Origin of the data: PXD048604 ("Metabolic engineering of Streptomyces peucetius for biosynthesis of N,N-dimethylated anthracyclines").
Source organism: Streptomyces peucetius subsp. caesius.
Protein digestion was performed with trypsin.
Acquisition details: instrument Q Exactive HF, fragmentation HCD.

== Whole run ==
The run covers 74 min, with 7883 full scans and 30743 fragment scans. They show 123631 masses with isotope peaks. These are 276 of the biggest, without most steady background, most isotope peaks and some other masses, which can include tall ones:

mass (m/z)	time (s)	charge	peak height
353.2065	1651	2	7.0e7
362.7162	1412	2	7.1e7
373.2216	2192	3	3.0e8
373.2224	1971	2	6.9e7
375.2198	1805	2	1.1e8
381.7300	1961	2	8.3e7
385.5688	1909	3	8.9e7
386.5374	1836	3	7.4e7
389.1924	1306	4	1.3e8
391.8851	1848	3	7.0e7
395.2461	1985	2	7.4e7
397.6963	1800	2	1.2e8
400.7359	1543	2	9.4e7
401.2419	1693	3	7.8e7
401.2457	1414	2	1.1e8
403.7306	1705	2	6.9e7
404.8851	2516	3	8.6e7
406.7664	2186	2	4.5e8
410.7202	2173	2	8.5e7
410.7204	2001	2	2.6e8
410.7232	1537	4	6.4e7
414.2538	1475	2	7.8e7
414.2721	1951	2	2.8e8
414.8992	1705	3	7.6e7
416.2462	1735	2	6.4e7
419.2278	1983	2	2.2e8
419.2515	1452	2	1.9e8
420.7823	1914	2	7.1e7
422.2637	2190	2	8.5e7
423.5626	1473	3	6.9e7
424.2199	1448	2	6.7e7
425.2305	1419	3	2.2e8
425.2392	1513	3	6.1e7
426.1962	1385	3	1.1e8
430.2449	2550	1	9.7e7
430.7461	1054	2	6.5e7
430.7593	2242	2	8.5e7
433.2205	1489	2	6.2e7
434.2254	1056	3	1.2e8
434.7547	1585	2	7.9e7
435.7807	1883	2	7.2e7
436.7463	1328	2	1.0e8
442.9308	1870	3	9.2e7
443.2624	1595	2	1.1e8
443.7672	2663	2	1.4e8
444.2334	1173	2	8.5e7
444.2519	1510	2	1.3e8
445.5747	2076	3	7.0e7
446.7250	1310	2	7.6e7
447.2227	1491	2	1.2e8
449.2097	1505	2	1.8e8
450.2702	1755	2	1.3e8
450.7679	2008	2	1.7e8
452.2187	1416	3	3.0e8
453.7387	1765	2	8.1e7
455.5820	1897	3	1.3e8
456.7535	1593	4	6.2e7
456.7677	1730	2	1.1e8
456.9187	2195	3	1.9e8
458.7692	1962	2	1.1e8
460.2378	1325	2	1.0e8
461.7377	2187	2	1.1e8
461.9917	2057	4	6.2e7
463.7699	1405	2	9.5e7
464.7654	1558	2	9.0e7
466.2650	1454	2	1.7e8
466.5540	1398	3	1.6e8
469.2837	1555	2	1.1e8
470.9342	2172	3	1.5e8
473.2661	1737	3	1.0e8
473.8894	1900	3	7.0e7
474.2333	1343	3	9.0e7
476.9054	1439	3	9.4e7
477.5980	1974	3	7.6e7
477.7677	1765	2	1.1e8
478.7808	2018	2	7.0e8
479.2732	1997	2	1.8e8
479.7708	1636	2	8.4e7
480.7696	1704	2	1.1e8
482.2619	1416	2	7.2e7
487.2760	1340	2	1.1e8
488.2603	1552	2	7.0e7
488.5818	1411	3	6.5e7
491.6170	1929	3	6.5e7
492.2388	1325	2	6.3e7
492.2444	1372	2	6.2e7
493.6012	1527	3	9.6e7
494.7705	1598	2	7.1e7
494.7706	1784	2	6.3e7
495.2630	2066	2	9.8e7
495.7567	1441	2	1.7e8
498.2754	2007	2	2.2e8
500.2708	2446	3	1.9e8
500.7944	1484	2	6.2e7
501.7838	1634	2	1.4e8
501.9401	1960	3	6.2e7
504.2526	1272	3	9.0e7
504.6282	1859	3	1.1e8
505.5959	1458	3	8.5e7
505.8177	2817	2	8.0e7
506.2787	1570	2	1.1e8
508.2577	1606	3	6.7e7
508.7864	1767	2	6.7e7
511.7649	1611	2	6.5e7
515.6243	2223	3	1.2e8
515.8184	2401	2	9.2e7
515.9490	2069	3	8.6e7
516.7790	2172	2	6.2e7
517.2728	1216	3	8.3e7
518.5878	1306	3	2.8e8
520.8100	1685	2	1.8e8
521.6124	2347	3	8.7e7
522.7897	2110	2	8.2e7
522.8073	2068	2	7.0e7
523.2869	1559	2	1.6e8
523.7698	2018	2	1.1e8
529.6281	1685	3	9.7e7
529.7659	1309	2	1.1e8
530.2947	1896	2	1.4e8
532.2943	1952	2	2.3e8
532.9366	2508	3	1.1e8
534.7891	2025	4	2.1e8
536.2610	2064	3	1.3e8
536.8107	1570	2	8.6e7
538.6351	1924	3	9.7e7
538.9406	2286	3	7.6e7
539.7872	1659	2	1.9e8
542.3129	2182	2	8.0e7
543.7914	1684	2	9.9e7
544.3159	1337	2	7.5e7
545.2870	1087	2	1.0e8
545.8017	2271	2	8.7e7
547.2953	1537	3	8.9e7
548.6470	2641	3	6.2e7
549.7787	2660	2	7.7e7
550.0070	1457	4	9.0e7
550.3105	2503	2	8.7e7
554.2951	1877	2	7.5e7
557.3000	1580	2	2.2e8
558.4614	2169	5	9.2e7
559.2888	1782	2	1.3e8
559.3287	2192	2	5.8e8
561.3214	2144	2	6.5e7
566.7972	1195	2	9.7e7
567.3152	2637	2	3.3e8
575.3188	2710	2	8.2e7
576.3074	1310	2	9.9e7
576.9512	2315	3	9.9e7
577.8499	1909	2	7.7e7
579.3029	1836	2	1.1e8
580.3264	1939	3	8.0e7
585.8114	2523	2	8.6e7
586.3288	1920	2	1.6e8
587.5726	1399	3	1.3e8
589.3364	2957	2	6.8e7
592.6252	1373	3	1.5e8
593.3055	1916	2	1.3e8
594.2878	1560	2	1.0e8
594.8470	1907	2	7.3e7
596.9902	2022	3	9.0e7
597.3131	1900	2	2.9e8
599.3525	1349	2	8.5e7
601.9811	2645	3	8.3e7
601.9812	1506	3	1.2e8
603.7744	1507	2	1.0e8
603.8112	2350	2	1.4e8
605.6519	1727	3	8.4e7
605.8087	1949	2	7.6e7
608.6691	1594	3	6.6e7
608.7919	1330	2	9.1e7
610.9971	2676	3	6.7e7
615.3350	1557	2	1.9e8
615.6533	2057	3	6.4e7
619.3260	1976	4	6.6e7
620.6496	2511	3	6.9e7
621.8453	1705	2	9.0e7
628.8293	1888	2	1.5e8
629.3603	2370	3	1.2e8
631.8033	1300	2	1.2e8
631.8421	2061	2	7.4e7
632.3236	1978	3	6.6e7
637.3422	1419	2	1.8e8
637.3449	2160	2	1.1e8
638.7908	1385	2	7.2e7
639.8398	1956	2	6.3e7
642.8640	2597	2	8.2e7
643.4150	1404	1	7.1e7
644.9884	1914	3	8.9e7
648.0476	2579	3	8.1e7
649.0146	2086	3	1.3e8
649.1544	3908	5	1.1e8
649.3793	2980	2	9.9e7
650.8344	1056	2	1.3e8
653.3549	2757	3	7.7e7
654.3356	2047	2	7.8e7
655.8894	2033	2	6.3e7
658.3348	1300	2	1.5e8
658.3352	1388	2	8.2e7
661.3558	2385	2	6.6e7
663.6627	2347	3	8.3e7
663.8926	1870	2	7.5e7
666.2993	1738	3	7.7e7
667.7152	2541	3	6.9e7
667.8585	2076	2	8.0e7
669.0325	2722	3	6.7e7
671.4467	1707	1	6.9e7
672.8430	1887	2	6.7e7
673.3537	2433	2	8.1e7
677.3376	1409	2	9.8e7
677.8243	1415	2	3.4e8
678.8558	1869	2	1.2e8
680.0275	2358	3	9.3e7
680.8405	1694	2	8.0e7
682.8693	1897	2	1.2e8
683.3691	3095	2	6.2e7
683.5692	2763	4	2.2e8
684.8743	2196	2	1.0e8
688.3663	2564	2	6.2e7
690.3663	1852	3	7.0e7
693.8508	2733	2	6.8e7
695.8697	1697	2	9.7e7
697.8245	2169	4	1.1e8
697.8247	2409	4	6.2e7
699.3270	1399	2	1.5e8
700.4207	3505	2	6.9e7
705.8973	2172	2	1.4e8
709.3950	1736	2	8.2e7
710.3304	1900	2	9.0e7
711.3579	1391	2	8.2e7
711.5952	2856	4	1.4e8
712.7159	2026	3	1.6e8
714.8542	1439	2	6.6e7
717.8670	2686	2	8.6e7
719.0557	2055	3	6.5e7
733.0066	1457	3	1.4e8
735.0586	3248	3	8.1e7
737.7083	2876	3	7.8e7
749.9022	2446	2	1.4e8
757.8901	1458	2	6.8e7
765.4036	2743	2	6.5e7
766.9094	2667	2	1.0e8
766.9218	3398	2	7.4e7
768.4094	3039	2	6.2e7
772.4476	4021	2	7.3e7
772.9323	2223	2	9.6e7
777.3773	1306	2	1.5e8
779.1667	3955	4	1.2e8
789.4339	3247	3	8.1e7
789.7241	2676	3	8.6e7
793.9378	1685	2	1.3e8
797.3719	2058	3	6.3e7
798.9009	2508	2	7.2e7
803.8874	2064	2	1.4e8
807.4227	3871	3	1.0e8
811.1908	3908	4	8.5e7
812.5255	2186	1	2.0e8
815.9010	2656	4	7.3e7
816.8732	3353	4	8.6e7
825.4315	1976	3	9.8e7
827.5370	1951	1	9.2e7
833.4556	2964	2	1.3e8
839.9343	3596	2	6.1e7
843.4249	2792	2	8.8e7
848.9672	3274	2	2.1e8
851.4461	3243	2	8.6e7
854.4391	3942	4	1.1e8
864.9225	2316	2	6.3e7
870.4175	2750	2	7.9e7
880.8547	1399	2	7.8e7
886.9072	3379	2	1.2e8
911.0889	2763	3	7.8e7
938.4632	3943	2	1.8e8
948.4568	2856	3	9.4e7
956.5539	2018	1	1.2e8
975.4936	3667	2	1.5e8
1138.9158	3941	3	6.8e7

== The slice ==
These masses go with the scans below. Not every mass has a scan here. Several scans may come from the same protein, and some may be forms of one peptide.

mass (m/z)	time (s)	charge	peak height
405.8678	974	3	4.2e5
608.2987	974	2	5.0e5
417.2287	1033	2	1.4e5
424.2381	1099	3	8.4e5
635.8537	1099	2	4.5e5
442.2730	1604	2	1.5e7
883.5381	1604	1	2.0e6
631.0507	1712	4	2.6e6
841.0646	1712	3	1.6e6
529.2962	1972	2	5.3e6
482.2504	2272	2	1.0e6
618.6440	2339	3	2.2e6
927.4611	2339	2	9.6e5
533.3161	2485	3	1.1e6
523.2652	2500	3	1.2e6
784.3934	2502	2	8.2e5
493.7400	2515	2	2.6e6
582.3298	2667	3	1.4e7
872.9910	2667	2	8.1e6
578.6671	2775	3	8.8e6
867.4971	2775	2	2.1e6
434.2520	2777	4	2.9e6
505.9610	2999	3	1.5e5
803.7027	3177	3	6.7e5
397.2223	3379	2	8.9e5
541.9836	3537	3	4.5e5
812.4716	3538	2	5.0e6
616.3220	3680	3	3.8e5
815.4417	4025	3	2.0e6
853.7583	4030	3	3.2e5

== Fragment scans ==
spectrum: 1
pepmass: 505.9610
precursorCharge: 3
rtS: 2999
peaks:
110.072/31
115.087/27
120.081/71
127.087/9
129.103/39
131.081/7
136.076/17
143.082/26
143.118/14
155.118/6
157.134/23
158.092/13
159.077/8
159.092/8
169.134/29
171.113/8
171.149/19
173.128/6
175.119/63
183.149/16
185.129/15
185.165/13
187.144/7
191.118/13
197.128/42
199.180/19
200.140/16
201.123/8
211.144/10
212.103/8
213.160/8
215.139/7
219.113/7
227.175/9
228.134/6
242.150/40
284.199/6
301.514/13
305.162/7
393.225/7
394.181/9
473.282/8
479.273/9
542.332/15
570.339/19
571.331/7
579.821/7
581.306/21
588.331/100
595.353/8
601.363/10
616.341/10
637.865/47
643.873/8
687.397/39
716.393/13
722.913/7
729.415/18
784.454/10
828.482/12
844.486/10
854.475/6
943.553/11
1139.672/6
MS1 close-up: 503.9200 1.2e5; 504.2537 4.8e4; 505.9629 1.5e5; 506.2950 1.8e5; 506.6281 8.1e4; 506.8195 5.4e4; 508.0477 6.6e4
Assignment: AAVVPIRLDTSAFR
Assignment confidence: 99%
Fragment assignments:
m/z 115.087: a2+
m/z 120.081: F immonium
m/z 131.081: internal SA-CO
m/z 143.082: b2+
m/z 143.118: internal AV-CO
m/z 158.092: y1-NH3+
m/z 159.077: internal SA
m/z 169.134: internal VP-CO
m/z 171.113: internal AV
m/z 175.119: y1+
m/z 183.149: internal PI-CO
m/z 191.118: internal AF-CO
m/z 197.128: internal VP
m/z 211.144: internal PI
m/z 219.113: internal AF
m/z 242.150: b3+
m/z 305.162: y2-NH3+
m/z 393.225: y3+
m/z 579.821: y10-NH3++
m/z 581.306: y5+
m/z 588.331: y10++
m/z 595.353: internal PIRLD
m/z 637.865: y11++
m/z 687.397: y12++
m/z 722.913: y13++

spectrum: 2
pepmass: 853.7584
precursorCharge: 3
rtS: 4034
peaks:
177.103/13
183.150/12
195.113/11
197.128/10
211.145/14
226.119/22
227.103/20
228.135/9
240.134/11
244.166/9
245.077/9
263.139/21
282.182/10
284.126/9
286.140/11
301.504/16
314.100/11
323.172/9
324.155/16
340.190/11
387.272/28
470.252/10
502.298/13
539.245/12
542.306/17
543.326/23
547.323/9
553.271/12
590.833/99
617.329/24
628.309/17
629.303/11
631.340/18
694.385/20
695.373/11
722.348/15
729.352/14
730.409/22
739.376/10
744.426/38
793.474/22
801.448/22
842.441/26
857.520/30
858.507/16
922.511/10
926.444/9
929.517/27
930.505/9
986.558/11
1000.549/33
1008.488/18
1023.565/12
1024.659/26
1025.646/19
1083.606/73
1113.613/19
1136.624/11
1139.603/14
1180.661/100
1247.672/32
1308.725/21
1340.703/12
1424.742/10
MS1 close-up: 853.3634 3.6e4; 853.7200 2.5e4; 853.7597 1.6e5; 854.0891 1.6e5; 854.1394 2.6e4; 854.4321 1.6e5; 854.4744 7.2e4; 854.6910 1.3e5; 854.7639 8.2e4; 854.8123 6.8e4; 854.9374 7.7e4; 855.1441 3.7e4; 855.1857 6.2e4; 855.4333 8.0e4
Assignment: LNTGNPAAFGFEC(+57.02)PPEILEDVLR
Assignment confidence: 99%
Source protein: alanine transaminase (OGH68_23330, A0ABY6IAT2)
Fragment assignments:
m/z 228.135: b2+
m/z 240.134: internal PAA
m/z 324.155: internal PPE
m/z 340.190: internal PEI
m/z 387.272: y3+
m/z 502.298: y4+
m/z 542.306: y9++
m/z 590.833: y10++
m/z 631.340: y5+
m/z 722.348: b8-NH3+
m/z 739.376: b8+
m/z 744.426: y6+
m/z 857.520: y7+
m/z 926.444: b10-NH3+
m/z 986.558: y8+
m/z 1083.606: y9+
m/z 1180.661: y10+
m/z 1340.703: y11+

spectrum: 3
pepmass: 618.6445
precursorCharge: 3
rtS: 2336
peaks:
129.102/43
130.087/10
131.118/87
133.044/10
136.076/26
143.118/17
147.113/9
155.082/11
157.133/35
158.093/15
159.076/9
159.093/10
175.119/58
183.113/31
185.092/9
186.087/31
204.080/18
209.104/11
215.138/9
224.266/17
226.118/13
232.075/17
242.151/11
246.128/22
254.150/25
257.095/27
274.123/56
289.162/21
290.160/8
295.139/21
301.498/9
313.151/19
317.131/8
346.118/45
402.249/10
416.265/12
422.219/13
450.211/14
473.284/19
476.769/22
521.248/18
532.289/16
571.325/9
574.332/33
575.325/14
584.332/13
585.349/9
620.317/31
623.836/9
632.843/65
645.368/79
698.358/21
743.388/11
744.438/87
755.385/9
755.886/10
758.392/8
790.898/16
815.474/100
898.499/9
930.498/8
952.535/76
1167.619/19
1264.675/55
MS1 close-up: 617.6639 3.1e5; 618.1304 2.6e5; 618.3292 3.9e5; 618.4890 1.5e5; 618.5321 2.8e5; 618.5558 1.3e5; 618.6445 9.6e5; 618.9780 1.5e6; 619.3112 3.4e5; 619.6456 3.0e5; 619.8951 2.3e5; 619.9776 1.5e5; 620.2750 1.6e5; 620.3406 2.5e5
Assignment: LC(+57.02)ANMPSQHAVATALGGR
Assignment confidence: 99%
Source protein: alanine transaminase (OGH68_23330, A0ABY6IAT2)
Fragment assignments:
m/z 133.044: C(cam) immonium
m/z 158.093: y1-NH3+
m/z 175.119: y1+
m/z 185.092: internal PS
m/z 186.087: internal AN
m/z 204.080: internal C(+57.02)A-CO
m/z 209.104: internal HA
m/z 232.075: internal C(+57.02)A
m/z 242.151: internal AVA
m/z 246.128: a2+
m/z 274.123: b2+
m/z 289.162: y3+
m/z 295.139: internal PSQ-H2O
m/z 313.151: internal PSQ
m/z 346.118: internal C(+57.02)AN
m/z 402.249: y4+
m/z 450.211: internal PSQH
m/z 473.284: y5+
m/z 476.769: y10++
m/z 521.248: internal PSQHA
m/z 532.289: y11-NH3++
m/z 574.332: y6+
m/z 620.317: internal PSQHAV
m/z 623.836: y13-H2O++
m/z 632.843: y13++
m/z 645.368: y7+
m/z 698.358: y14++
m/z 744.438: y8+
m/z 755.385: y15++
m/z 755.886: y15++ isotope
m/z 790.898: y16++
m/z 815.474: y9+
m/z 952.535: y10+
m/z 1167.619: y12+
m/z 1264.675: y13+

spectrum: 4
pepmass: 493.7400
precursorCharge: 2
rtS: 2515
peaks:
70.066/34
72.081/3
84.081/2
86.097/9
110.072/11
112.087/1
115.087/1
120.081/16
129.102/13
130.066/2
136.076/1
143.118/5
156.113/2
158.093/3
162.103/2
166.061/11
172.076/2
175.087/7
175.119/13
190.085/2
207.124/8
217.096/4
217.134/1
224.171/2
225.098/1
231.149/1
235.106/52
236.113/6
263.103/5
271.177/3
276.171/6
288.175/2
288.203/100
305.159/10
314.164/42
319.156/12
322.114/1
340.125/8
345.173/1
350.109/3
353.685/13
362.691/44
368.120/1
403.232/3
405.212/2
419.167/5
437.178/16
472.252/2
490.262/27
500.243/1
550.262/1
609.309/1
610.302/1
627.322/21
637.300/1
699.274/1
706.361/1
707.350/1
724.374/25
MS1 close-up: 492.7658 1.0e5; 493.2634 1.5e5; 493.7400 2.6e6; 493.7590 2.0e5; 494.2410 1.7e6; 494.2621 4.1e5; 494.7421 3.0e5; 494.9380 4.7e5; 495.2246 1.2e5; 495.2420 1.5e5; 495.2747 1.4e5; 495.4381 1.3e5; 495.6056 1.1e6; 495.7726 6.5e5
Assignment: DFPHSDLR
Assignment confidence: 99%
Fragment assignments:
m/z 70.066: P immonium
m/z 86.097: L/I immonium
m/z 110.072: H immonium
m/z 112.087: R-NH3 immonium
m/z 120.081: F immonium
m/z 158.093: y1-NH3+
m/z 175.119: y1+
m/z 225.098: internal HS
m/z 235.106: a2+
m/z 263.103: b2+
m/z 271.177: y2-NH3+
m/z 288.203: y2+
m/z 305.159: y5-H2O++
m/z 314.164: y5++
m/z 322.114: internal HSD-H2O
m/z 340.125: internal HSD
m/z 353.685: y6-H2O++
m/z 362.691: y6++
m/z 403.232: y3+
m/z 437.178: internal PHSD
m/z 472.252: y4-H2O+
m/z 490.262: y4+
m/z 550.262: internal PHSDL
m/z 609.309: y5-H2O+
m/z 627.322: y5+
m/z 699.274: b6+
m/z 706.361: y6-H2O+
m/z 707.350: y6-NH3+
m/z 724.374: y6+

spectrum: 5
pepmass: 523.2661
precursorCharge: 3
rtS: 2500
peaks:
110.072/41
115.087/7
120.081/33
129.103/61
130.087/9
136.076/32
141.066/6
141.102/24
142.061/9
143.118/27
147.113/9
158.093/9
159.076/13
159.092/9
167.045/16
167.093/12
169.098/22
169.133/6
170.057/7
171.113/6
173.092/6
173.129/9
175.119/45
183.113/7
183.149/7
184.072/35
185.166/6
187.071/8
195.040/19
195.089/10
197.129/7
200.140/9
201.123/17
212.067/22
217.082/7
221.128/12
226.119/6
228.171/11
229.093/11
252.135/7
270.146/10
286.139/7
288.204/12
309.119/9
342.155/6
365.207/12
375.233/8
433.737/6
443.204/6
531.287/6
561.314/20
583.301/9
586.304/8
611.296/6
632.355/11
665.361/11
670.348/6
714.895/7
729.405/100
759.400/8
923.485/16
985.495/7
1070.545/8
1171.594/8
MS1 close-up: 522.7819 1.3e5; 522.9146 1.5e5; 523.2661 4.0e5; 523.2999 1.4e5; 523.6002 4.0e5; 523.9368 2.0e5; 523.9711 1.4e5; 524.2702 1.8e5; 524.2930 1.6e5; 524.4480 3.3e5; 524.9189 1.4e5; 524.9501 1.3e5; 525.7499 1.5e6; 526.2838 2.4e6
Assignment: NNPATFGHPAWSLR
Assignment confidence: 99%
Source protein: DUF962 domain-containing protein (OGH68_05680, A0ABY6I1Z6)
Fragment assignments:
m/z 110.072: H immonium
m/z 120.081: F immonium
m/z 141.102: internal PA-CO
m/z 158.093: y1-NH3+
m/z 159.092: W immonium
m/z 167.093: internal GH-CO
m/z 169.098: internal PA
m/z 173.092: internal AT
m/z 173.129: internal SL-CO
m/z 175.119: y1+
m/z 183.113: internal SL-H2O
m/z 195.089: internal GH
m/z 201.123: internal SL
m/z 212.067: b2-NH3+
m/z 229.093: b2+
m/z 252.135: internal PAT-H2O
m/z 270.146: internal PAT
m/z 288.204: y2+
m/z 309.119: b3-NH3+
m/z 342.155: internal FGH
m/z 365.207: y6++
m/z 375.233: y3+
m/z 433.737: y7++
m/z 443.204: internal TFGH
m/z 561.314: y4+
m/z 586.304: y10++
m/z 611.296: internal PATFGH
m/z 632.355: y5+
m/z 670.348: y12++
m/z 729.405: y6+
m/z 923.485: y8+
m/z 1070.545: y9+
m/z 1171.594: y10+

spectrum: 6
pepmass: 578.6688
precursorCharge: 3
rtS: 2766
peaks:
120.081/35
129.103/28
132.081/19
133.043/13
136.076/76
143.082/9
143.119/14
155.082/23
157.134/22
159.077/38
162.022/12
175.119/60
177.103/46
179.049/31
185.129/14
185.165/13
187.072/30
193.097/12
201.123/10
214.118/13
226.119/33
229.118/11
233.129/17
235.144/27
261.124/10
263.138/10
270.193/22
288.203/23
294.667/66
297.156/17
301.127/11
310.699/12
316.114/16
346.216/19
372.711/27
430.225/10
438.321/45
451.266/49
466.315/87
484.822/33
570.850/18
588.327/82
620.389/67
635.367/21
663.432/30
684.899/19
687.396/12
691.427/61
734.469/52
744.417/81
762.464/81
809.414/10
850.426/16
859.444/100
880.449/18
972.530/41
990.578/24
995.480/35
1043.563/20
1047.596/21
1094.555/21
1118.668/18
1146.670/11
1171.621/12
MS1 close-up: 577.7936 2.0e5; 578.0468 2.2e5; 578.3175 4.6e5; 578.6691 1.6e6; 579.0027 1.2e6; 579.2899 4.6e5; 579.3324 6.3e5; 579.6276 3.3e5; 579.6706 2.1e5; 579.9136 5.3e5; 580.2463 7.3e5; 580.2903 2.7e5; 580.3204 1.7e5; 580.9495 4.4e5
Assignment: RLPVPGAALDGVHYLR
Assignment confidence: 99%
Fragment assignments:
m/z 136.076: Y immonium
m/z 143.082: internal AA
m/z 155.082: internal PG
m/z 157.134: internal AL-CO
m/z 175.119: y1+
m/z 185.129: internal AL
m/z 201.123: internal LD-CO
m/z 226.119: internal PGA
m/z 229.118: internal LD
m/z 270.193: b2+
m/z 288.203: y2+
m/z 294.667: y4++
m/z 297.156: internal PGAA
m/z 301.127: internal HY
m/z 310.699: b6++
m/z 346.216: b7++
m/z 372.711: y6++
m/z 430.225: y7++
m/z 438.321: a4+
m/z 451.266: y3+
m/z 466.315: b4+
m/z 588.327: y4+
m/z 620.389: b6+
m/z 663.432: a7+
m/z 687.396: y5+
m/z 691.427: b7+
m/z 734.469: a8+
m/z 744.417: y6+
m/z 762.464: b8+
m/z 859.444: y7+
m/z 972.530: y8+
m/z 990.578: b10+
m/z 1043.563: y9+
m/z 1047.596: b11+
m/z 1118.668: a12+
m/z 1146.670: b12+
m/z 1171.621: y11+

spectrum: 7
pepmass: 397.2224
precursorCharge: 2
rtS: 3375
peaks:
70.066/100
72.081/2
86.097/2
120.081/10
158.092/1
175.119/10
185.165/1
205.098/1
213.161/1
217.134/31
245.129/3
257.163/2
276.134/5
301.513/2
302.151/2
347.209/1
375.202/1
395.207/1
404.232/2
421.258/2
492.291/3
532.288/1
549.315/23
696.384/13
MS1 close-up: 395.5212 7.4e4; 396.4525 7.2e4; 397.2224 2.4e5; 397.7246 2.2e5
Assignment: IMGFGLR
Assignment confidence: 40%
Fragment assignments:
m/z 86.097: L/I immonium
m/z 120.081: F immonium
m/z 158.092: y1-NH3+
m/z 175.119: y1+
m/z 217.134: a2+
m/z 245.129: b2+
m/z 302.151: b3+
m/z 375.202: internal GFGL
m/z 492.291: y4+
m/z 532.288: y5-NH3+
m/z 549.315: y5+

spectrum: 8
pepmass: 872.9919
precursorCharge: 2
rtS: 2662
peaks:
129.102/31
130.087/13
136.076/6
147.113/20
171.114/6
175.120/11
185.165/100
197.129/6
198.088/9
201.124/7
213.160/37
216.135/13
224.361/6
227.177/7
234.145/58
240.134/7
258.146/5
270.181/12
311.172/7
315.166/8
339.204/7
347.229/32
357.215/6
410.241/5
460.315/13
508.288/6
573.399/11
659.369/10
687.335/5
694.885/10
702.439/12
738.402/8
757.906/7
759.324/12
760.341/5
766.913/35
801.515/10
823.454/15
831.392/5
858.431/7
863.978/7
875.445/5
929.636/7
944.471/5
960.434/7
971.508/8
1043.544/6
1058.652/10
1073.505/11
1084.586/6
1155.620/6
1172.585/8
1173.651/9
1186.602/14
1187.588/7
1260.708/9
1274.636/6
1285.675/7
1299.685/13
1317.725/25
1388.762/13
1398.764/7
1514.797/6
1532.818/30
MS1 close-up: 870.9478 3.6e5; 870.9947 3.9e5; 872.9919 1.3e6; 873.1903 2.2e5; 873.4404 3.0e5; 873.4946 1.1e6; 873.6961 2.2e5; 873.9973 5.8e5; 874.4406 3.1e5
Assignment: VIGSAGSDEKVELLLSK
Assignment confidence: 99%
Fragment assignments:
m/z 129.102: y1-H2O+
m/z 130.087: y1-NH3+
m/z 147.113: y1+
m/z 171.114: internal IG
m/z 185.165: a2+
m/z 201.124: internal LS
m/z 213.160: b2+
m/z 216.135: y2-H2O+
m/z 227.177: internal LL
m/z 234.145: y2+
m/z 240.134: internal EK-H2O
m/z 258.146: internal EK
m/z 270.181: b3+
m/z 339.204: b4-H2O+
m/z 347.229: y3+
m/z 357.215: b4+
m/z 410.241: b5-H2O+
m/z 460.315: y4+
m/z 573.399: y5+
m/z 659.369: y12++
m/z 687.335: b8+
m/z 694.885: y13++
m/z 702.439: y6+
m/z 738.402: y14++
m/z 757.906: y15-H2O++
m/z 766.913: y15++
m/z 801.515: y7+
m/z 823.454: y16++
m/z 863.978: parent-H2O++
m/z 944.471: b10+
m/z 1043.544: b11+
m/z 1058.652: y9+
m/z 1172.585: b12+
m/z 1260.708: y11+
m/z 1285.675: b13+
m/z 1317.725: y12+
m/z 1388.762: y13+
m/z 1398.764: b14+
m/z 1514.797: y15-H2O+
m/z 1532.818: y15+

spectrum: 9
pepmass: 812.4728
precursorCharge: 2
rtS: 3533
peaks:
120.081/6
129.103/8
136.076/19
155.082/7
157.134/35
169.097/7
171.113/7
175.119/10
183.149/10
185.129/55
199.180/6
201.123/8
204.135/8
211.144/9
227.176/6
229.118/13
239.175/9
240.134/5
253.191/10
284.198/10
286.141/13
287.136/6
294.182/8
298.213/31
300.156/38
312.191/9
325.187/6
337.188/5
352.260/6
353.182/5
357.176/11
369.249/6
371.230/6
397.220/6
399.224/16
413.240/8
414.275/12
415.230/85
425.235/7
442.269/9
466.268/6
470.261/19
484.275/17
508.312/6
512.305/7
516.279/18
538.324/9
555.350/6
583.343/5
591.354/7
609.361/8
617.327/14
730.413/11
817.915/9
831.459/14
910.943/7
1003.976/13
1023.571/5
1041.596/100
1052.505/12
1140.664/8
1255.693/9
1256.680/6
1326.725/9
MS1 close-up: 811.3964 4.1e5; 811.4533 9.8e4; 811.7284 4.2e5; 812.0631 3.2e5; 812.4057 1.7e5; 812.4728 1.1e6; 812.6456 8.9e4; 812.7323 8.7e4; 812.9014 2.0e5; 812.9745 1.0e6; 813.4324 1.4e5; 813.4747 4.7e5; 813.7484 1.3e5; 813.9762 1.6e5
Assignment: ALLADVPLTLTTPGGGK
Assignment confidence: 99%
Fragment assignments:
m/z 129.103: y1-H2O+
m/z 155.082: internal PG
m/z 157.134: a2+
m/z 183.149: internal PL-CO
m/z 185.129: b2+
m/z 199.180: internal LL-CO
m/z 204.135: y2+
m/z 211.144: internal PL
m/z 227.176: internal LL
m/z 286.141: internal ADV
m/z 294.182: internal PLT-H2O
m/z 298.213: b3+
m/z 300.156: internal LAD
m/z 312.191: internal PLT
m/z 357.176: internal TTPG
m/z 369.249: b4+
m/z 399.224: internal LADV
m/z 413.240: internal LLAD
m/z 415.230: y5+
m/z 466.268: b5-H2O+
m/z 484.275: b5+
m/z 516.279: y6+
m/z 555.350: a6+
m/z 583.343: b6+
m/z 617.327: y7+
m/z 730.413: y8+
m/z 831.459: y9+
m/z 1041.596: y11+
m/z 1140.664: y12+
m/z 1255.693: y13+
m/z 1326.725: y14+

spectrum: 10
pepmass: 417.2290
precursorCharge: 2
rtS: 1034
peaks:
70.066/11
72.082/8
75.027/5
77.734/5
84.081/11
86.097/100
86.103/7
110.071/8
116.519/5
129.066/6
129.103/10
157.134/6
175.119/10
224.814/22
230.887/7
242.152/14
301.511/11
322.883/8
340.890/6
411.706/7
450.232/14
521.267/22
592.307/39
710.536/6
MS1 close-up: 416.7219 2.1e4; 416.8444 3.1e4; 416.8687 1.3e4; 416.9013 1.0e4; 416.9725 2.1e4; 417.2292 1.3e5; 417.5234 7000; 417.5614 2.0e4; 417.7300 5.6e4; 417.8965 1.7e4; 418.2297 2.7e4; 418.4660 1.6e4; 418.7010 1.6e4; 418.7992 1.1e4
Assignment: GAIAASTSR
Assignment confidence: 99%
Fragment assignments:
m/z 86.097: L/I immonium
m/z 129.066: b2+
m/z 175.119: y1+
m/z 242.152: b3+
m/z 450.232: y4+
m/z 521.267: y5+
m/z 592.307: y6+

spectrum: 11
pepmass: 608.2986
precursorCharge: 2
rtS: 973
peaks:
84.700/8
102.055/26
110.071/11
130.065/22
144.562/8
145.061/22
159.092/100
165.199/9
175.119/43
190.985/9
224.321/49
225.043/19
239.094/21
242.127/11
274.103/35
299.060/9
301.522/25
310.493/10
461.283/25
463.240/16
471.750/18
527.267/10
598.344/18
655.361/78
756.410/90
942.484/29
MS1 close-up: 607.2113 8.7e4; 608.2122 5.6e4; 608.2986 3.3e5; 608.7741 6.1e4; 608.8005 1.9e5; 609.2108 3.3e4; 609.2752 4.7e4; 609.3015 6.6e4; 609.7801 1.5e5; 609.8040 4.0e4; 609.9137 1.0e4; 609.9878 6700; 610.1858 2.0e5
Assignment: SGEWTGHTGKR
Assignment confidence: 99%
Fragment assignments:
m/z 102.055: E immonium
m/z 110.071: H immonium
m/z 145.061: b2+
m/z 159.092: W immonium
m/z 175.119: y1+
m/z 274.103: b3+
m/z 461.283: y4+
m/z 463.240: y8-NH3++
m/z 471.750: y8++
m/z 527.267: y9-H2O++
m/z 598.344: y5+
m/z 655.361: y6+
m/z 756.410: y7+
m/z 942.484: y8+

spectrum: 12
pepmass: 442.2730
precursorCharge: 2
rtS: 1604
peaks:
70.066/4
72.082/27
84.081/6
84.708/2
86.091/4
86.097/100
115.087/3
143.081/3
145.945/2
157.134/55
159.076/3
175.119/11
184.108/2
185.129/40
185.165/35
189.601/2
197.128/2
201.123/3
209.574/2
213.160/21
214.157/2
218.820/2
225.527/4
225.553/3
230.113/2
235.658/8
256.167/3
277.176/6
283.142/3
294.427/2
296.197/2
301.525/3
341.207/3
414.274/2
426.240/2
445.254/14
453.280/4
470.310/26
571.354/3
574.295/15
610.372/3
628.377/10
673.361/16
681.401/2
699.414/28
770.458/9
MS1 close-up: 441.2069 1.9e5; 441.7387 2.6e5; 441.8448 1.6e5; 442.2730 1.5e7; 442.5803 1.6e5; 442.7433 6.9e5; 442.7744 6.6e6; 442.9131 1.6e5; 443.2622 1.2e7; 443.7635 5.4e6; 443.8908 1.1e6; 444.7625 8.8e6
Assignment: LAAGTPVVR
Assignment confidence: 99%
Fragment assignments:
m/z 70.066: P immonium
m/z 72.082: V immonium
m/z 86.097: L/I immonium
m/z 115.087: internal AA-CO
m/z 143.081: internal AA
m/z 157.134: a2+
m/z 159.076: internal GT
m/z 175.119: y1+
m/z 185.129: b2+
m/z 197.128: internal PV
m/z 230.113: internal AGT
m/z 235.658: y4++
m/z 256.167: b3+
m/z 277.176: y5-H2O++
m/z 296.197: internal PVV
m/z 341.207: y7-H2O++
m/z 453.280: y4-NH3+
m/z 470.310: y4+
m/z 571.354: y5+
m/z 610.372: y6-H2O+
m/z 628.377: y6+
m/z 681.401: y7-H2O+
m/z 699.414: y7+
m/z 770.458: y8+

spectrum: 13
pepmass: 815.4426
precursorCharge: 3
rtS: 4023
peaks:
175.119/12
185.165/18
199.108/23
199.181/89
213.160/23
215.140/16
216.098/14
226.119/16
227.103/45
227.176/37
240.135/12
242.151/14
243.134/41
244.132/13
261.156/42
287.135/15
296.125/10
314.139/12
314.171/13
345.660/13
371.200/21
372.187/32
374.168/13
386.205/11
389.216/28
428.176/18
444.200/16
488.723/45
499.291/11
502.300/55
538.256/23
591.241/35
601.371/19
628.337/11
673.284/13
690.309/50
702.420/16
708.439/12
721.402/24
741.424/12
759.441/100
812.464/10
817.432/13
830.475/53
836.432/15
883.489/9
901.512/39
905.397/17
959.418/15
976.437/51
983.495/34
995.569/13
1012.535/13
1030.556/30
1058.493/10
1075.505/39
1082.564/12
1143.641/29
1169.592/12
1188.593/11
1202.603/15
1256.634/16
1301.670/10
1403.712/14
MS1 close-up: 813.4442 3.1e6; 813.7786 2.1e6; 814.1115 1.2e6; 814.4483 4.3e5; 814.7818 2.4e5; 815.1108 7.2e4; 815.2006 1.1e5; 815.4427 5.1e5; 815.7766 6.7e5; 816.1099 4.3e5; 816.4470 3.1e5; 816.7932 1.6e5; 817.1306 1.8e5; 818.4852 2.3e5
Assignment: LIPSENYVSQAVLEAAGTVLQNK
Assignment confidence: 99%
Fragment assignments:
m/z 185.165: internal VL-CO
m/z 199.181: a2+
m/z 213.160: internal VL
m/z 215.140: internal LE-CO
m/z 216.098: internal SQ
m/z 227.176: b2+
m/z 242.151: internal LQ
m/z 243.134: internal LE
m/z 244.132: y2-NH3+
m/z 261.156: y2+
m/z 287.135: internal SQA
m/z 314.171: internal LEA
m/z 372.187: y3-NH3+
m/z 386.205: internal VSQA
m/z 389.216: y3+
m/z 428.176: internal PSEN
m/z 502.300: y4+
m/z 591.241: internal PSENY
m/z 601.371: y5+
m/z 690.309: internal PSENYV
m/z 702.420: y6+
m/z 721.402: y14++
m/z 741.424: y7-H2O+
m/z 759.441: y7+
m/z 812.464: y8-H2O+
m/z 830.475: y8+
m/z 901.512: y9+
m/z 1012.535: y10-H2O+
m/z 1030.556: y10+
m/z 1143.641: y11+
m/z 1202.603: b11+
m/z 1301.670: b12+

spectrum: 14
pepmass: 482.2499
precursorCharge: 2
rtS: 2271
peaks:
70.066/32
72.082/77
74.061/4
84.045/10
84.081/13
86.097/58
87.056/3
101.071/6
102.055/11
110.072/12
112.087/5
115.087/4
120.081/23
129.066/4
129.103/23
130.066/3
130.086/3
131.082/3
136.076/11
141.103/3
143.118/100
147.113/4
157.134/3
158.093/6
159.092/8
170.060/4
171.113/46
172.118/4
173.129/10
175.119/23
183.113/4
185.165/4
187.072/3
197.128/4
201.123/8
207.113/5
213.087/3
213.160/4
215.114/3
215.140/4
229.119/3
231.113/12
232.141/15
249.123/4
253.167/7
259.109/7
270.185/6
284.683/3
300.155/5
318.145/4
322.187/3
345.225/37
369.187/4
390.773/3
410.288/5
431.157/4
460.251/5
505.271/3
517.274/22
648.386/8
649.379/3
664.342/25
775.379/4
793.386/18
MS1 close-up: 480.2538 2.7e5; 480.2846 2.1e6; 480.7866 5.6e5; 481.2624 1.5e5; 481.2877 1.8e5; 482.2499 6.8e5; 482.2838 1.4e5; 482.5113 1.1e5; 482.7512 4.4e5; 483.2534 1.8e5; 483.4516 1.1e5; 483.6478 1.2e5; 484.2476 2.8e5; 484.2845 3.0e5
Assignment: AVEFGDIGR
Assignment confidence: 99%
Fragment assignments:
m/z 72.082: V immonium
m/z 84.045: E-H2O immonium
m/z 86.097: L/I immonium
m/z 102.055: E immonium
m/z 112.087: R-NH3 immonium
m/z 120.081: F immonium
m/z 143.118: a2+
m/z 158.093: y1-NH3+
m/z 171.113: b2+
m/z 172.118: b2+ isotope
m/z 175.119: y1+
m/z 201.123: internal VE-CO
m/z 215.114: y2-NH3+
m/z 229.119: internal VE
m/z 232.141: y2+
m/z 300.155: b3+
m/z 345.225: y3+
m/z 460.251: y4+
m/z 517.274: y5+
m/z 664.342: y6+
m/z 775.379: y7-H2O+
m/z 793.386: y7+

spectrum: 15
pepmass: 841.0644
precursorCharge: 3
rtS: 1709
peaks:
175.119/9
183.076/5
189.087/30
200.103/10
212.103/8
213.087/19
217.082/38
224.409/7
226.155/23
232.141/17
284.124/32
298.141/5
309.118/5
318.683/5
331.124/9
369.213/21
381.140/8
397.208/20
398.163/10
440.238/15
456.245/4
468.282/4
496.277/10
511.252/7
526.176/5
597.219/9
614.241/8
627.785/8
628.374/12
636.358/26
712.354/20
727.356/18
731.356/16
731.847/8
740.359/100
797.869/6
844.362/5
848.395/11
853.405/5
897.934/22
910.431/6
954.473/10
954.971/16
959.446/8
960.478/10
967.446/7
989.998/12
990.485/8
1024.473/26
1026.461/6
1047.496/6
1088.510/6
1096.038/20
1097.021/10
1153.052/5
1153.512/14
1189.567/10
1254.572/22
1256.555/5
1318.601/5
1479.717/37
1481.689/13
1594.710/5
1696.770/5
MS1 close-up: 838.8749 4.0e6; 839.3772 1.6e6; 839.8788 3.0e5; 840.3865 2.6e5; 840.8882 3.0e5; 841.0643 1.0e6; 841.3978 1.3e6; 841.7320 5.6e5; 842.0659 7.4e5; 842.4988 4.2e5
Assignment: SENPDAIVTDPKTEGGGGC(+57.02)PVAHGR
Assignment confidence: 99%
Fragment assignments:
m/z 175.119: y1+
m/z 189.087: a2+
m/z 212.103: internal NP
m/z 213.087: internal PD
m/z 217.082: b2+
m/z 226.155: internal PK
m/z 232.141: y2+
m/z 284.124: internal PDA
m/z 318.683: y6++
m/z 331.124: b3+
m/z 397.208: internal PDAI
m/z 440.238: y4+
m/z 456.245: internal PKTE
m/z 496.277: internal PDAIV
m/z 526.176: b5-NH3+
m/z 597.219: b6-NH3+
m/z 614.241: b6+
m/z 627.785: y13++
m/z 636.358: y6+
m/z 731.356: y15-H2O++
m/z 731.847: y15-NH3++
m/z 740.359: y15++
m/z 797.869: y16++
m/z 848.395: y17++
m/z 853.405: y8+
m/z 897.934: y18++
m/z 910.431: y9+
m/z 954.473: y19++
m/z 954.971: y19++ isotope
m/z 967.446: y10+
m/z 989.998: y20++
m/z 1024.473: y11+
m/z 1047.496: y21++
m/z 1096.038: y22++
m/z 1153.052: y23++
m/z 1153.512: y12+
m/z 1254.572: y13+
m/z 1479.717: y15+

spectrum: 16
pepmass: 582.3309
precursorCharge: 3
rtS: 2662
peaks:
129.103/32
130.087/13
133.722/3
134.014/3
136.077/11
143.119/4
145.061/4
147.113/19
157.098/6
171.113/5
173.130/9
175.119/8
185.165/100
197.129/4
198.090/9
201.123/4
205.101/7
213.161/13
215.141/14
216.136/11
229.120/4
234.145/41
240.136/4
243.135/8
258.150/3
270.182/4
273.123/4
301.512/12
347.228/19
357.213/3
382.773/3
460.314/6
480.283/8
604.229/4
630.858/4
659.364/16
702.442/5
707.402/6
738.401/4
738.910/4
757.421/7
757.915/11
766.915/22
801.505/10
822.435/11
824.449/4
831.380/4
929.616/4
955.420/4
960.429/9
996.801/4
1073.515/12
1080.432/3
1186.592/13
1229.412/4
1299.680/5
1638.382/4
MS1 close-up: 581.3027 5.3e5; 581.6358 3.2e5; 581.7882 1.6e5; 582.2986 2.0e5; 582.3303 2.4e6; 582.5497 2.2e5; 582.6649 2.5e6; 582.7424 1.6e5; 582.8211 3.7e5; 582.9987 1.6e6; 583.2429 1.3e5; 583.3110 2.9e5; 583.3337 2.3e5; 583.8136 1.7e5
The same neutral mass as scan 8, in a different charge state and at about the same time. The peaks in common include that scan's y2+, y3+, y4+, y6+, y7+, y12++, y14++ and y15++.
Assignment: VIGSAGSDEKVELLLSK
Assignment confidence: 99%
Fragment assignments:
m/z 129.103: y1-H2O+
m/z 130.087: y1-NH3+
m/z 143.119: internal IG-CO
m/z 145.061: internal GS
m/z 147.113: y1+
m/z 171.113: internal IG
m/z 173.130: internal LS-CO
m/z 185.165: a2+
m/z 201.123: internal LS
m/z 213.161: b2+
m/z 215.141: internal EL-CO
m/z 216.136: y2-H2O+
m/z 229.120: internal VE
m/z 234.145: y2+
m/z 243.135: internal EL
m/z 270.182: b3+
m/z 347.228: y3+
m/z 357.213: b4+
m/z 460.314: y4+
m/z 630.858: y11++
m/z 659.364: y12++
m/z 702.442: y6+
m/z 738.401: y14++
m/z 738.910: y14++ isotope
m/z 757.915: y15-H2O++
m/z 766.915: y15++
m/z 801.505: y7+
m/z 929.616: y8+

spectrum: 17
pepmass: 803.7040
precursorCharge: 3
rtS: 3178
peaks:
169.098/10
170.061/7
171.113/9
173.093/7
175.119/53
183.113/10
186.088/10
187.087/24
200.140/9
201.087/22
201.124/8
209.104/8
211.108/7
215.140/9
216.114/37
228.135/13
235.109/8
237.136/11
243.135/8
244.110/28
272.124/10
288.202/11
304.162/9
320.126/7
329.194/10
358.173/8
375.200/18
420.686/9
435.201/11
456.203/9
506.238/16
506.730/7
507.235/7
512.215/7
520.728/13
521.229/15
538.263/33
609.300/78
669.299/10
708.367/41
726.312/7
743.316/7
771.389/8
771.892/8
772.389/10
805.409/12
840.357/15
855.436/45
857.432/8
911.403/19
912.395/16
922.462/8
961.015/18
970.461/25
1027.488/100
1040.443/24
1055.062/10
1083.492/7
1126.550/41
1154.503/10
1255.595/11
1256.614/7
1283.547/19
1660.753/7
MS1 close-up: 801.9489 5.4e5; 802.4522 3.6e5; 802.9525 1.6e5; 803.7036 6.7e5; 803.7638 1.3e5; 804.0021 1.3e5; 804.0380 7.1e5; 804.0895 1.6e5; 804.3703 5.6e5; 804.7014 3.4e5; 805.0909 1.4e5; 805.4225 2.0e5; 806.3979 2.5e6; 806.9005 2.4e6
Assignment: GWPAEHAYGNAEVGDFVAYAER
Assignment confidence: 98%
Fragment assignments:
m/z 169.098: internal PA
m/z 171.113: internal VA
m/z 173.093: internal AE-CO
m/z 175.119: y1+
m/z 186.088: internal NA
m/z 201.087: internal AE
m/z 209.104: internal HA
m/z 216.114: a2+
m/z 235.109: internal AY
m/z 244.110: b2+
m/z 272.124: internal VGD
m/z 304.162: y2+
m/z 320.126: internal GDF
m/z 358.173: y3-NH3+
m/z 375.200: y3+
m/z 435.201: internal PAEH
m/z 506.238: internal PAEHA
m/z 521.229: y4-NH3+
m/z 538.263: y4+
m/z 609.300: y5+
m/z 669.299: internal PAEHAY
m/z 708.367: y6+
m/z 855.436: y7+
m/z 912.395: b8+
m/z 970.461: y8+
m/z 1027.488: y9+
m/z 1083.492: y20++
m/z 1126.550: y10+
m/z 1154.503: b11+
m/z 1255.595: y11+
m/z 1283.547: b12+
m/z 1660.753: y15+

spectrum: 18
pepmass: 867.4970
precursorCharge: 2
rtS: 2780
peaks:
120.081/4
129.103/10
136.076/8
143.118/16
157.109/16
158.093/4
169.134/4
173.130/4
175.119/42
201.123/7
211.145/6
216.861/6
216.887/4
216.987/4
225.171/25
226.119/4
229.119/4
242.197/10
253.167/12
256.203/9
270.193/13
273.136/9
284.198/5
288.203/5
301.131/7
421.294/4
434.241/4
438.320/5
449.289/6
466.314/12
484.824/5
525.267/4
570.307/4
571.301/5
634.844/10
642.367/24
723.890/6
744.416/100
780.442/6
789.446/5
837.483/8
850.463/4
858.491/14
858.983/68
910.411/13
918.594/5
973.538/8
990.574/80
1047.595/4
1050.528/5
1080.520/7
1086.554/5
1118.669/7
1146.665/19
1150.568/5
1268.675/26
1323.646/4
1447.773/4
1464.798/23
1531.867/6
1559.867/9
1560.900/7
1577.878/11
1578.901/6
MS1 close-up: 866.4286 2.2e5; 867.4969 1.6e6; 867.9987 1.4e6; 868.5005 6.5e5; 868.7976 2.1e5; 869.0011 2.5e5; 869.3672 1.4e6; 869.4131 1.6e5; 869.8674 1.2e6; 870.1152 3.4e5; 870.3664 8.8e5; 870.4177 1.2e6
The same neutral mass as scan 6, in a different charge state and at about the same time. Recurring here: that scan's b2+, b4+, b10+, b11+, b12+, y1+, y2+ and y6+.
Assignment: RLPVPGAALDGVHYLR
Assignment confidence: 99%
Fragment assignments:
m/z 136.076: Y immonium
m/z 157.109: y1-H2O+
m/z 158.093: y1-NH3+
m/z 175.119: y1+
m/z 201.123: internal LD-CO
m/z 211.145: internal LP
m/z 226.119: internal PGA
m/z 229.119: internal LD
m/z 242.197: a2+
m/z 253.167: b2-NH3+
m/z 270.193: b2+
m/z 273.136: internal HY-CO
m/z 288.203: y2+
m/z 301.131: internal HY
m/z 434.241: y3-NH3+
m/z 438.320: a4+
m/z 449.289: b4-NH3+
m/z 466.314: b4+
m/z 525.267: internal PGAALD
m/z 571.301: y4-NH3+
m/z 634.844: y12++
m/z 642.367: b13++
m/z 744.416: y6+
m/z 780.442: b15++
m/z 789.446: y15++
m/z 858.491: parent-H2O++
m/z 858.983: parent-NH3++
m/z 990.574: b10+
m/z 1047.595: b11+
m/z 1118.669: a12+
m/z 1146.665: b12+
m/z 1268.675: y12+
m/z 1447.773: y14-NH3+
m/z 1464.798: y14+
m/z 1531.867: a15+
m/z 1559.867: b15+
m/z 1577.878: y15+

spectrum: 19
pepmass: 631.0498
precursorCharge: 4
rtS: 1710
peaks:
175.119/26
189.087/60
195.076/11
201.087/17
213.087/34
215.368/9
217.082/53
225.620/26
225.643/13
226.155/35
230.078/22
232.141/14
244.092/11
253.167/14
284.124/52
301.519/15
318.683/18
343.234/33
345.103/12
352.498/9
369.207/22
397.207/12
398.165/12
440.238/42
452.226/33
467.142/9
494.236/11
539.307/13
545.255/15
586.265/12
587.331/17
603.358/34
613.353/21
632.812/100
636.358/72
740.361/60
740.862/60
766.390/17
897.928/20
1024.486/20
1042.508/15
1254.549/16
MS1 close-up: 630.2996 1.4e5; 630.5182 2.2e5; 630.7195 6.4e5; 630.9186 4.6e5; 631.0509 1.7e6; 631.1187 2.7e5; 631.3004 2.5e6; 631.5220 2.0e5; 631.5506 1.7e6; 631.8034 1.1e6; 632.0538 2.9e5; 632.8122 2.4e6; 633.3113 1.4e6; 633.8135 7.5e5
Same neutral mass as scan 15, in a different charge state and at about the same time. Recurring here: that scan's y1+, y2+, y4+, y6+, y6++, y11+, y15++ and y18++.
Assignment: SENPDAIVTDPKTEGGGGC(+57.02)PVAHGR
Assignment confidence: 90%
Fragment assignments:
m/z 175.119: y1+
m/z 189.087: a2+
m/z 217.082: b2+
m/z 232.141: y2+
m/z 244.092: internal EGG
m/z 284.124: internal PDA
m/z 318.683: y6++
m/z 397.207: internal PDAI
m/z 398.165: internal NPDA
m/z 440.238: y4+
m/z 539.307: y5+
m/z 636.358: y6+
m/z 740.361: y15++
m/z 740.862: y15++ isotope
m/z 897.928: y18++
m/z 1024.486: y11+

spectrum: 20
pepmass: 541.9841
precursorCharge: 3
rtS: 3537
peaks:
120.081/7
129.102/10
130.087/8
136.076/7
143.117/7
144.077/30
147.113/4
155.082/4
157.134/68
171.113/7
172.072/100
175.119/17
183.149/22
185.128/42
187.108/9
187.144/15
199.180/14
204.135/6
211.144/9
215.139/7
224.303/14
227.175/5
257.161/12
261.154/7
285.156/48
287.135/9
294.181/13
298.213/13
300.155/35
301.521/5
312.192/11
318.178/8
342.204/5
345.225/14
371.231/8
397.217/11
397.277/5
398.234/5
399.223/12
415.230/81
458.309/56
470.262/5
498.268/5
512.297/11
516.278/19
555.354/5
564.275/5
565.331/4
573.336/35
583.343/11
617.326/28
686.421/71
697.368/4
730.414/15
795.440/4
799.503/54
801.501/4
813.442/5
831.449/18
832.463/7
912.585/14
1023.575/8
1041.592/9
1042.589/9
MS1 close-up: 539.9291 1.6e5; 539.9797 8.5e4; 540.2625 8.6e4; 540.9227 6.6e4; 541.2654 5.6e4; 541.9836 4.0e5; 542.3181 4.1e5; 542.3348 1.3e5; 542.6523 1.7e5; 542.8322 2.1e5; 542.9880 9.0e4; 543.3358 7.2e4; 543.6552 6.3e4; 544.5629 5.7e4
Same neutral mass as scan 9, in a different charge state and at about the same time. The peaks in common include scan 9's b3+, b6+, y2+, y5+, y6+, y7+, y8+ and y11+.
Assignment: ALLADVPLTLTTPGGGK
Assignment confidence: 99%
Fragment assignments:
m/z 129.102: y1-H2O+
m/z 130.087: y1-NH3+
m/z 147.113: y1+
m/z 157.134: a2+
m/z 172.072: internal GGG
m/z 185.128: b2+
m/z 187.108: y2-NH3+
m/z 204.135: y2+
m/z 261.154: y3+
m/z 294.181: internal PLT-H2O
m/z 298.213: b3+
m/z 300.155: internal LAD
m/z 312.192: internal PLT
m/z 318.178: y4+
m/z 399.223: internal LADV
m/z 415.230: y5+
m/z 498.268: y6-H2O+
m/z 512.297: y11-H2O++
m/z 516.278: y6+
m/z 555.354: a6+
m/z 565.331: b6-H2O+
m/z 583.343: b6+
m/z 617.326: y7+
m/z 730.414: y8+
m/z 813.442: y9-H2O+
m/z 1023.575: y11-H2O+
m/z 1041.592: y11+
m/z 1042.589: y11+ isotope

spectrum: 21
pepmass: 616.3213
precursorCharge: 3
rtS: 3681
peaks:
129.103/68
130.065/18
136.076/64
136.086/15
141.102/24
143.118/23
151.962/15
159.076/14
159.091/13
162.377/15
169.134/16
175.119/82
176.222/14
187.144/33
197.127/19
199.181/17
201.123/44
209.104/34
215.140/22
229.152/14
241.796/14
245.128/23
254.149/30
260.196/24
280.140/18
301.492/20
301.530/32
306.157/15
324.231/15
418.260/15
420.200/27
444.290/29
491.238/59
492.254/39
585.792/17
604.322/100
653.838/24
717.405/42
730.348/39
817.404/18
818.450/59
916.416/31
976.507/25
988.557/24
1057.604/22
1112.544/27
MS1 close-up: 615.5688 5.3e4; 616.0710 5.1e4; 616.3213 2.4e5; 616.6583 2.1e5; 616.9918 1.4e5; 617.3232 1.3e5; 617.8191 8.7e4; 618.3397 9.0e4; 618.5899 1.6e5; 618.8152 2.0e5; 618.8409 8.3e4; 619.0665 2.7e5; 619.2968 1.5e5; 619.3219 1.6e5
Assignment: AHASSYIEGLTILANMR
Assignment confidence: 99%
Source protein: alanine transaminase (OGH68_23330, A0ABY6IAT2)
Fragment assignments:
m/z 136.076: Y immonium
m/z 159.076: internal AS
m/z 175.119: y1+
m/z 187.144: internal LT-CO
m/z 197.127: internal LT-H2O
m/z 209.104: b2+
m/z 215.140: internal LT
m/z 280.140: b3+
m/z 306.157: y2+
m/z 420.200: y3+
m/z 491.238: y4+
m/z 604.322: y5+
m/z 717.405: y6+
m/z 730.348: b7+
m/z 818.450: y7+
m/z 916.416: b9+
m/z 988.557: y9+
m/z 1112.544: b11-H2O+

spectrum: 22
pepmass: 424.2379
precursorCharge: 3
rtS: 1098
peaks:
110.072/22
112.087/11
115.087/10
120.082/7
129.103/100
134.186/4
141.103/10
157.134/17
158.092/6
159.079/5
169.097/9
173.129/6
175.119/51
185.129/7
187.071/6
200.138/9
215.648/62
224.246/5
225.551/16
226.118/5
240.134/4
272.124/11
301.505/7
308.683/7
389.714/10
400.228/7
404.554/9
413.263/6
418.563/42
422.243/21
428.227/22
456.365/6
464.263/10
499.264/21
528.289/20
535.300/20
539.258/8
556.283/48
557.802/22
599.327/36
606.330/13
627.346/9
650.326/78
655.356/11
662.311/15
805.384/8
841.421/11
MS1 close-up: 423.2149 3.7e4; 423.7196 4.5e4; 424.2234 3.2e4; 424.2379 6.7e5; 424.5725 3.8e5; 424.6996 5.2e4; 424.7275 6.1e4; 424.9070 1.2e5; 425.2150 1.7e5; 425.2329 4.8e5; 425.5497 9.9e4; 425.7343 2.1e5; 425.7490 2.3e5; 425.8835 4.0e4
Assignment: RAAEAGVADRVR
Assignment confidence: 99%
Fragment assignments:
m/z 112.087: R-NH3 immonium
m/z 158.092: y1-NH3+
m/z 175.119: y1+
m/z 187.071: internal AD
m/z 215.648: y3++
m/z 272.124: internal AAE
m/z 308.683: y5++
m/z 400.228: a4+
m/z 413.263: y3-NH3+
m/z 418.563: parent-NH3+++
m/z 422.243: y8++
m/z 428.227: b4+
m/z 499.264: b5+
m/z 528.289: y4-NH3+
m/z 539.258: b6-NH3+
m/z 556.283: b6+
m/z 557.802: y11++
m/z 599.327: y5-NH3+
m/z 655.356: b7+
m/z 841.421: b9+

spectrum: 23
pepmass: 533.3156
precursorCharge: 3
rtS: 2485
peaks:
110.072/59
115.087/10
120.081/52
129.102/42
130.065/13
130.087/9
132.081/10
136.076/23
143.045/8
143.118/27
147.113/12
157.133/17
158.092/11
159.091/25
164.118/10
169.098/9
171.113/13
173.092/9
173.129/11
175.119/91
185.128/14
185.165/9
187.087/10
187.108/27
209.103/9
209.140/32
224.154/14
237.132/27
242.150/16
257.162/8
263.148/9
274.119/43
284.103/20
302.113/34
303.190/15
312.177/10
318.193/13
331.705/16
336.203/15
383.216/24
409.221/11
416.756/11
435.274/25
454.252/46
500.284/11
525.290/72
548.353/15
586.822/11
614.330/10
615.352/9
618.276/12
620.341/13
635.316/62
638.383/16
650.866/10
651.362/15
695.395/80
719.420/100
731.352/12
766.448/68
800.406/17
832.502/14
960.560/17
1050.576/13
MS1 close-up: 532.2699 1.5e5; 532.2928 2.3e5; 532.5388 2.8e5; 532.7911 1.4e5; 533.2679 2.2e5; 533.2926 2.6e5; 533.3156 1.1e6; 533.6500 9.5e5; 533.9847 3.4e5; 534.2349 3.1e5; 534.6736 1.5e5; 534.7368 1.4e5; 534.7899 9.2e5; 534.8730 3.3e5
Assignment: HVVVIGGGIAGLAAAHR
Assignment confidence: 99%
Fragment assignments:
m/z 110.072: H immonium
m/z 143.118: internal IG-CO
m/z 157.133: internal IA-CO
m/z 158.092: y1-NH3+
m/z 171.113: internal IG
m/z 175.119: y1+
m/z 185.128: internal IA
m/z 209.103: internal AH
m/z 209.140: a2+
m/z 237.132: b2+
m/z 242.150: internal GIA
m/z 263.148: y5++
m/z 303.190: b6++
m/z 312.177: y2+
m/z 318.193: b3-H2O+
m/z 331.705: b7++
m/z 336.203: b3+
m/z 383.216: y3+
m/z 416.756: b9++
m/z 435.274: b4+
m/z 454.252: y4+
m/z 525.290: y5+
m/z 548.353: b5+
m/z 638.383: y6+
m/z 695.395: y7+
m/z 719.420: b8+
m/z 832.502: b9+
m/z 960.560: b11+
m/z 1050.576: y12+

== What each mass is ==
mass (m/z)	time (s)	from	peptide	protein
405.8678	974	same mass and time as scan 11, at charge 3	SGEWTGHTGKR	-
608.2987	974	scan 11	SGEWTGHTGKR	-
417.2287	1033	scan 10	GAIAASTSR	-
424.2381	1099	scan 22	RAAEAGVADRVR	-
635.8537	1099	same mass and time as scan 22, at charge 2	RAAEAGVADRVR	-
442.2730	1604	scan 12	LAAGTPVVR	-
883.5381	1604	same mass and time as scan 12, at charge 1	LAAGTPVVR	-
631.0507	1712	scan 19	SENPDAIVTDPKTEGGGGC(+57.02)PVAHGR	-
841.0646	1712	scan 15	SENPDAIVTDPKTEGGGGC(+57.02)PVAHGR	-
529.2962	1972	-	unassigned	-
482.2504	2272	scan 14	AVEFGDIGR	-
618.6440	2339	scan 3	LC(+57.02)ANMPSQHAVATALGGR	alanine transaminase (A0ABY6IAT2)
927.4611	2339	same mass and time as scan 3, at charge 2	LC(+57.02)ANMPSQHAVATALGGR	alanine transaminase (A0ABY6IAT2)
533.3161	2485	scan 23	HVVVIGGGIAGLAAAHR	-
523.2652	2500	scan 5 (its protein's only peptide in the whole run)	NNPATFGHPAWSLR	DUF962 domain-containing protein (A0ABY6I1Z6) (rests on one peptide)
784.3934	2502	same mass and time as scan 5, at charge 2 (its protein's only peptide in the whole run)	NNPATFGHPAWSLR	DUF962 domain-containing protein (A0ABY6I1Z6) (rests on one peptide)
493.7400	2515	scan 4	DFPHSDLR	-
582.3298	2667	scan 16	VIGSAGSDEKVELLLSK	-
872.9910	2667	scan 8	VIGSAGSDEKVELLLSK	-
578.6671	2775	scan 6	RLPVPGAALDGVHYLR	-
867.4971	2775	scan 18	RLPVPGAALDGVHYLR	-
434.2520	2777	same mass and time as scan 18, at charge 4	RLPVPGAALDGVHYLR	-
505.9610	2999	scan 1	AAVVPIRLDTSAFR	-
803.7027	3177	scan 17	GWPAEHAYGNAEVGDFVAYAER	-
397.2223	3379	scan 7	IMGFGLR (only a guess)	-
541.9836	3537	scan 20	ALLADVPLTLTTPGGGK	-
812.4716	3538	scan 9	ALLADVPLTLTTPGGGK	-
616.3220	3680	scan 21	AHASSYIEGLTILANMR	alanine transaminase (A0ABY6IAT2)
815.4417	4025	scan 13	LIPSENYVSQAVLEAAGTVLQNK	-
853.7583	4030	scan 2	LNTGNPAAFGFEC(+57.02)PPEILEDVLR	alanine transaminase (A0ABY6IAT2)

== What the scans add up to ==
- Scans 2, 3 and 21: 3 peptides of alanine transaminase (OGH68_23330, A0ABY6IAT2). These scans cover residues 37-59 and 257-291 of its 403 residues.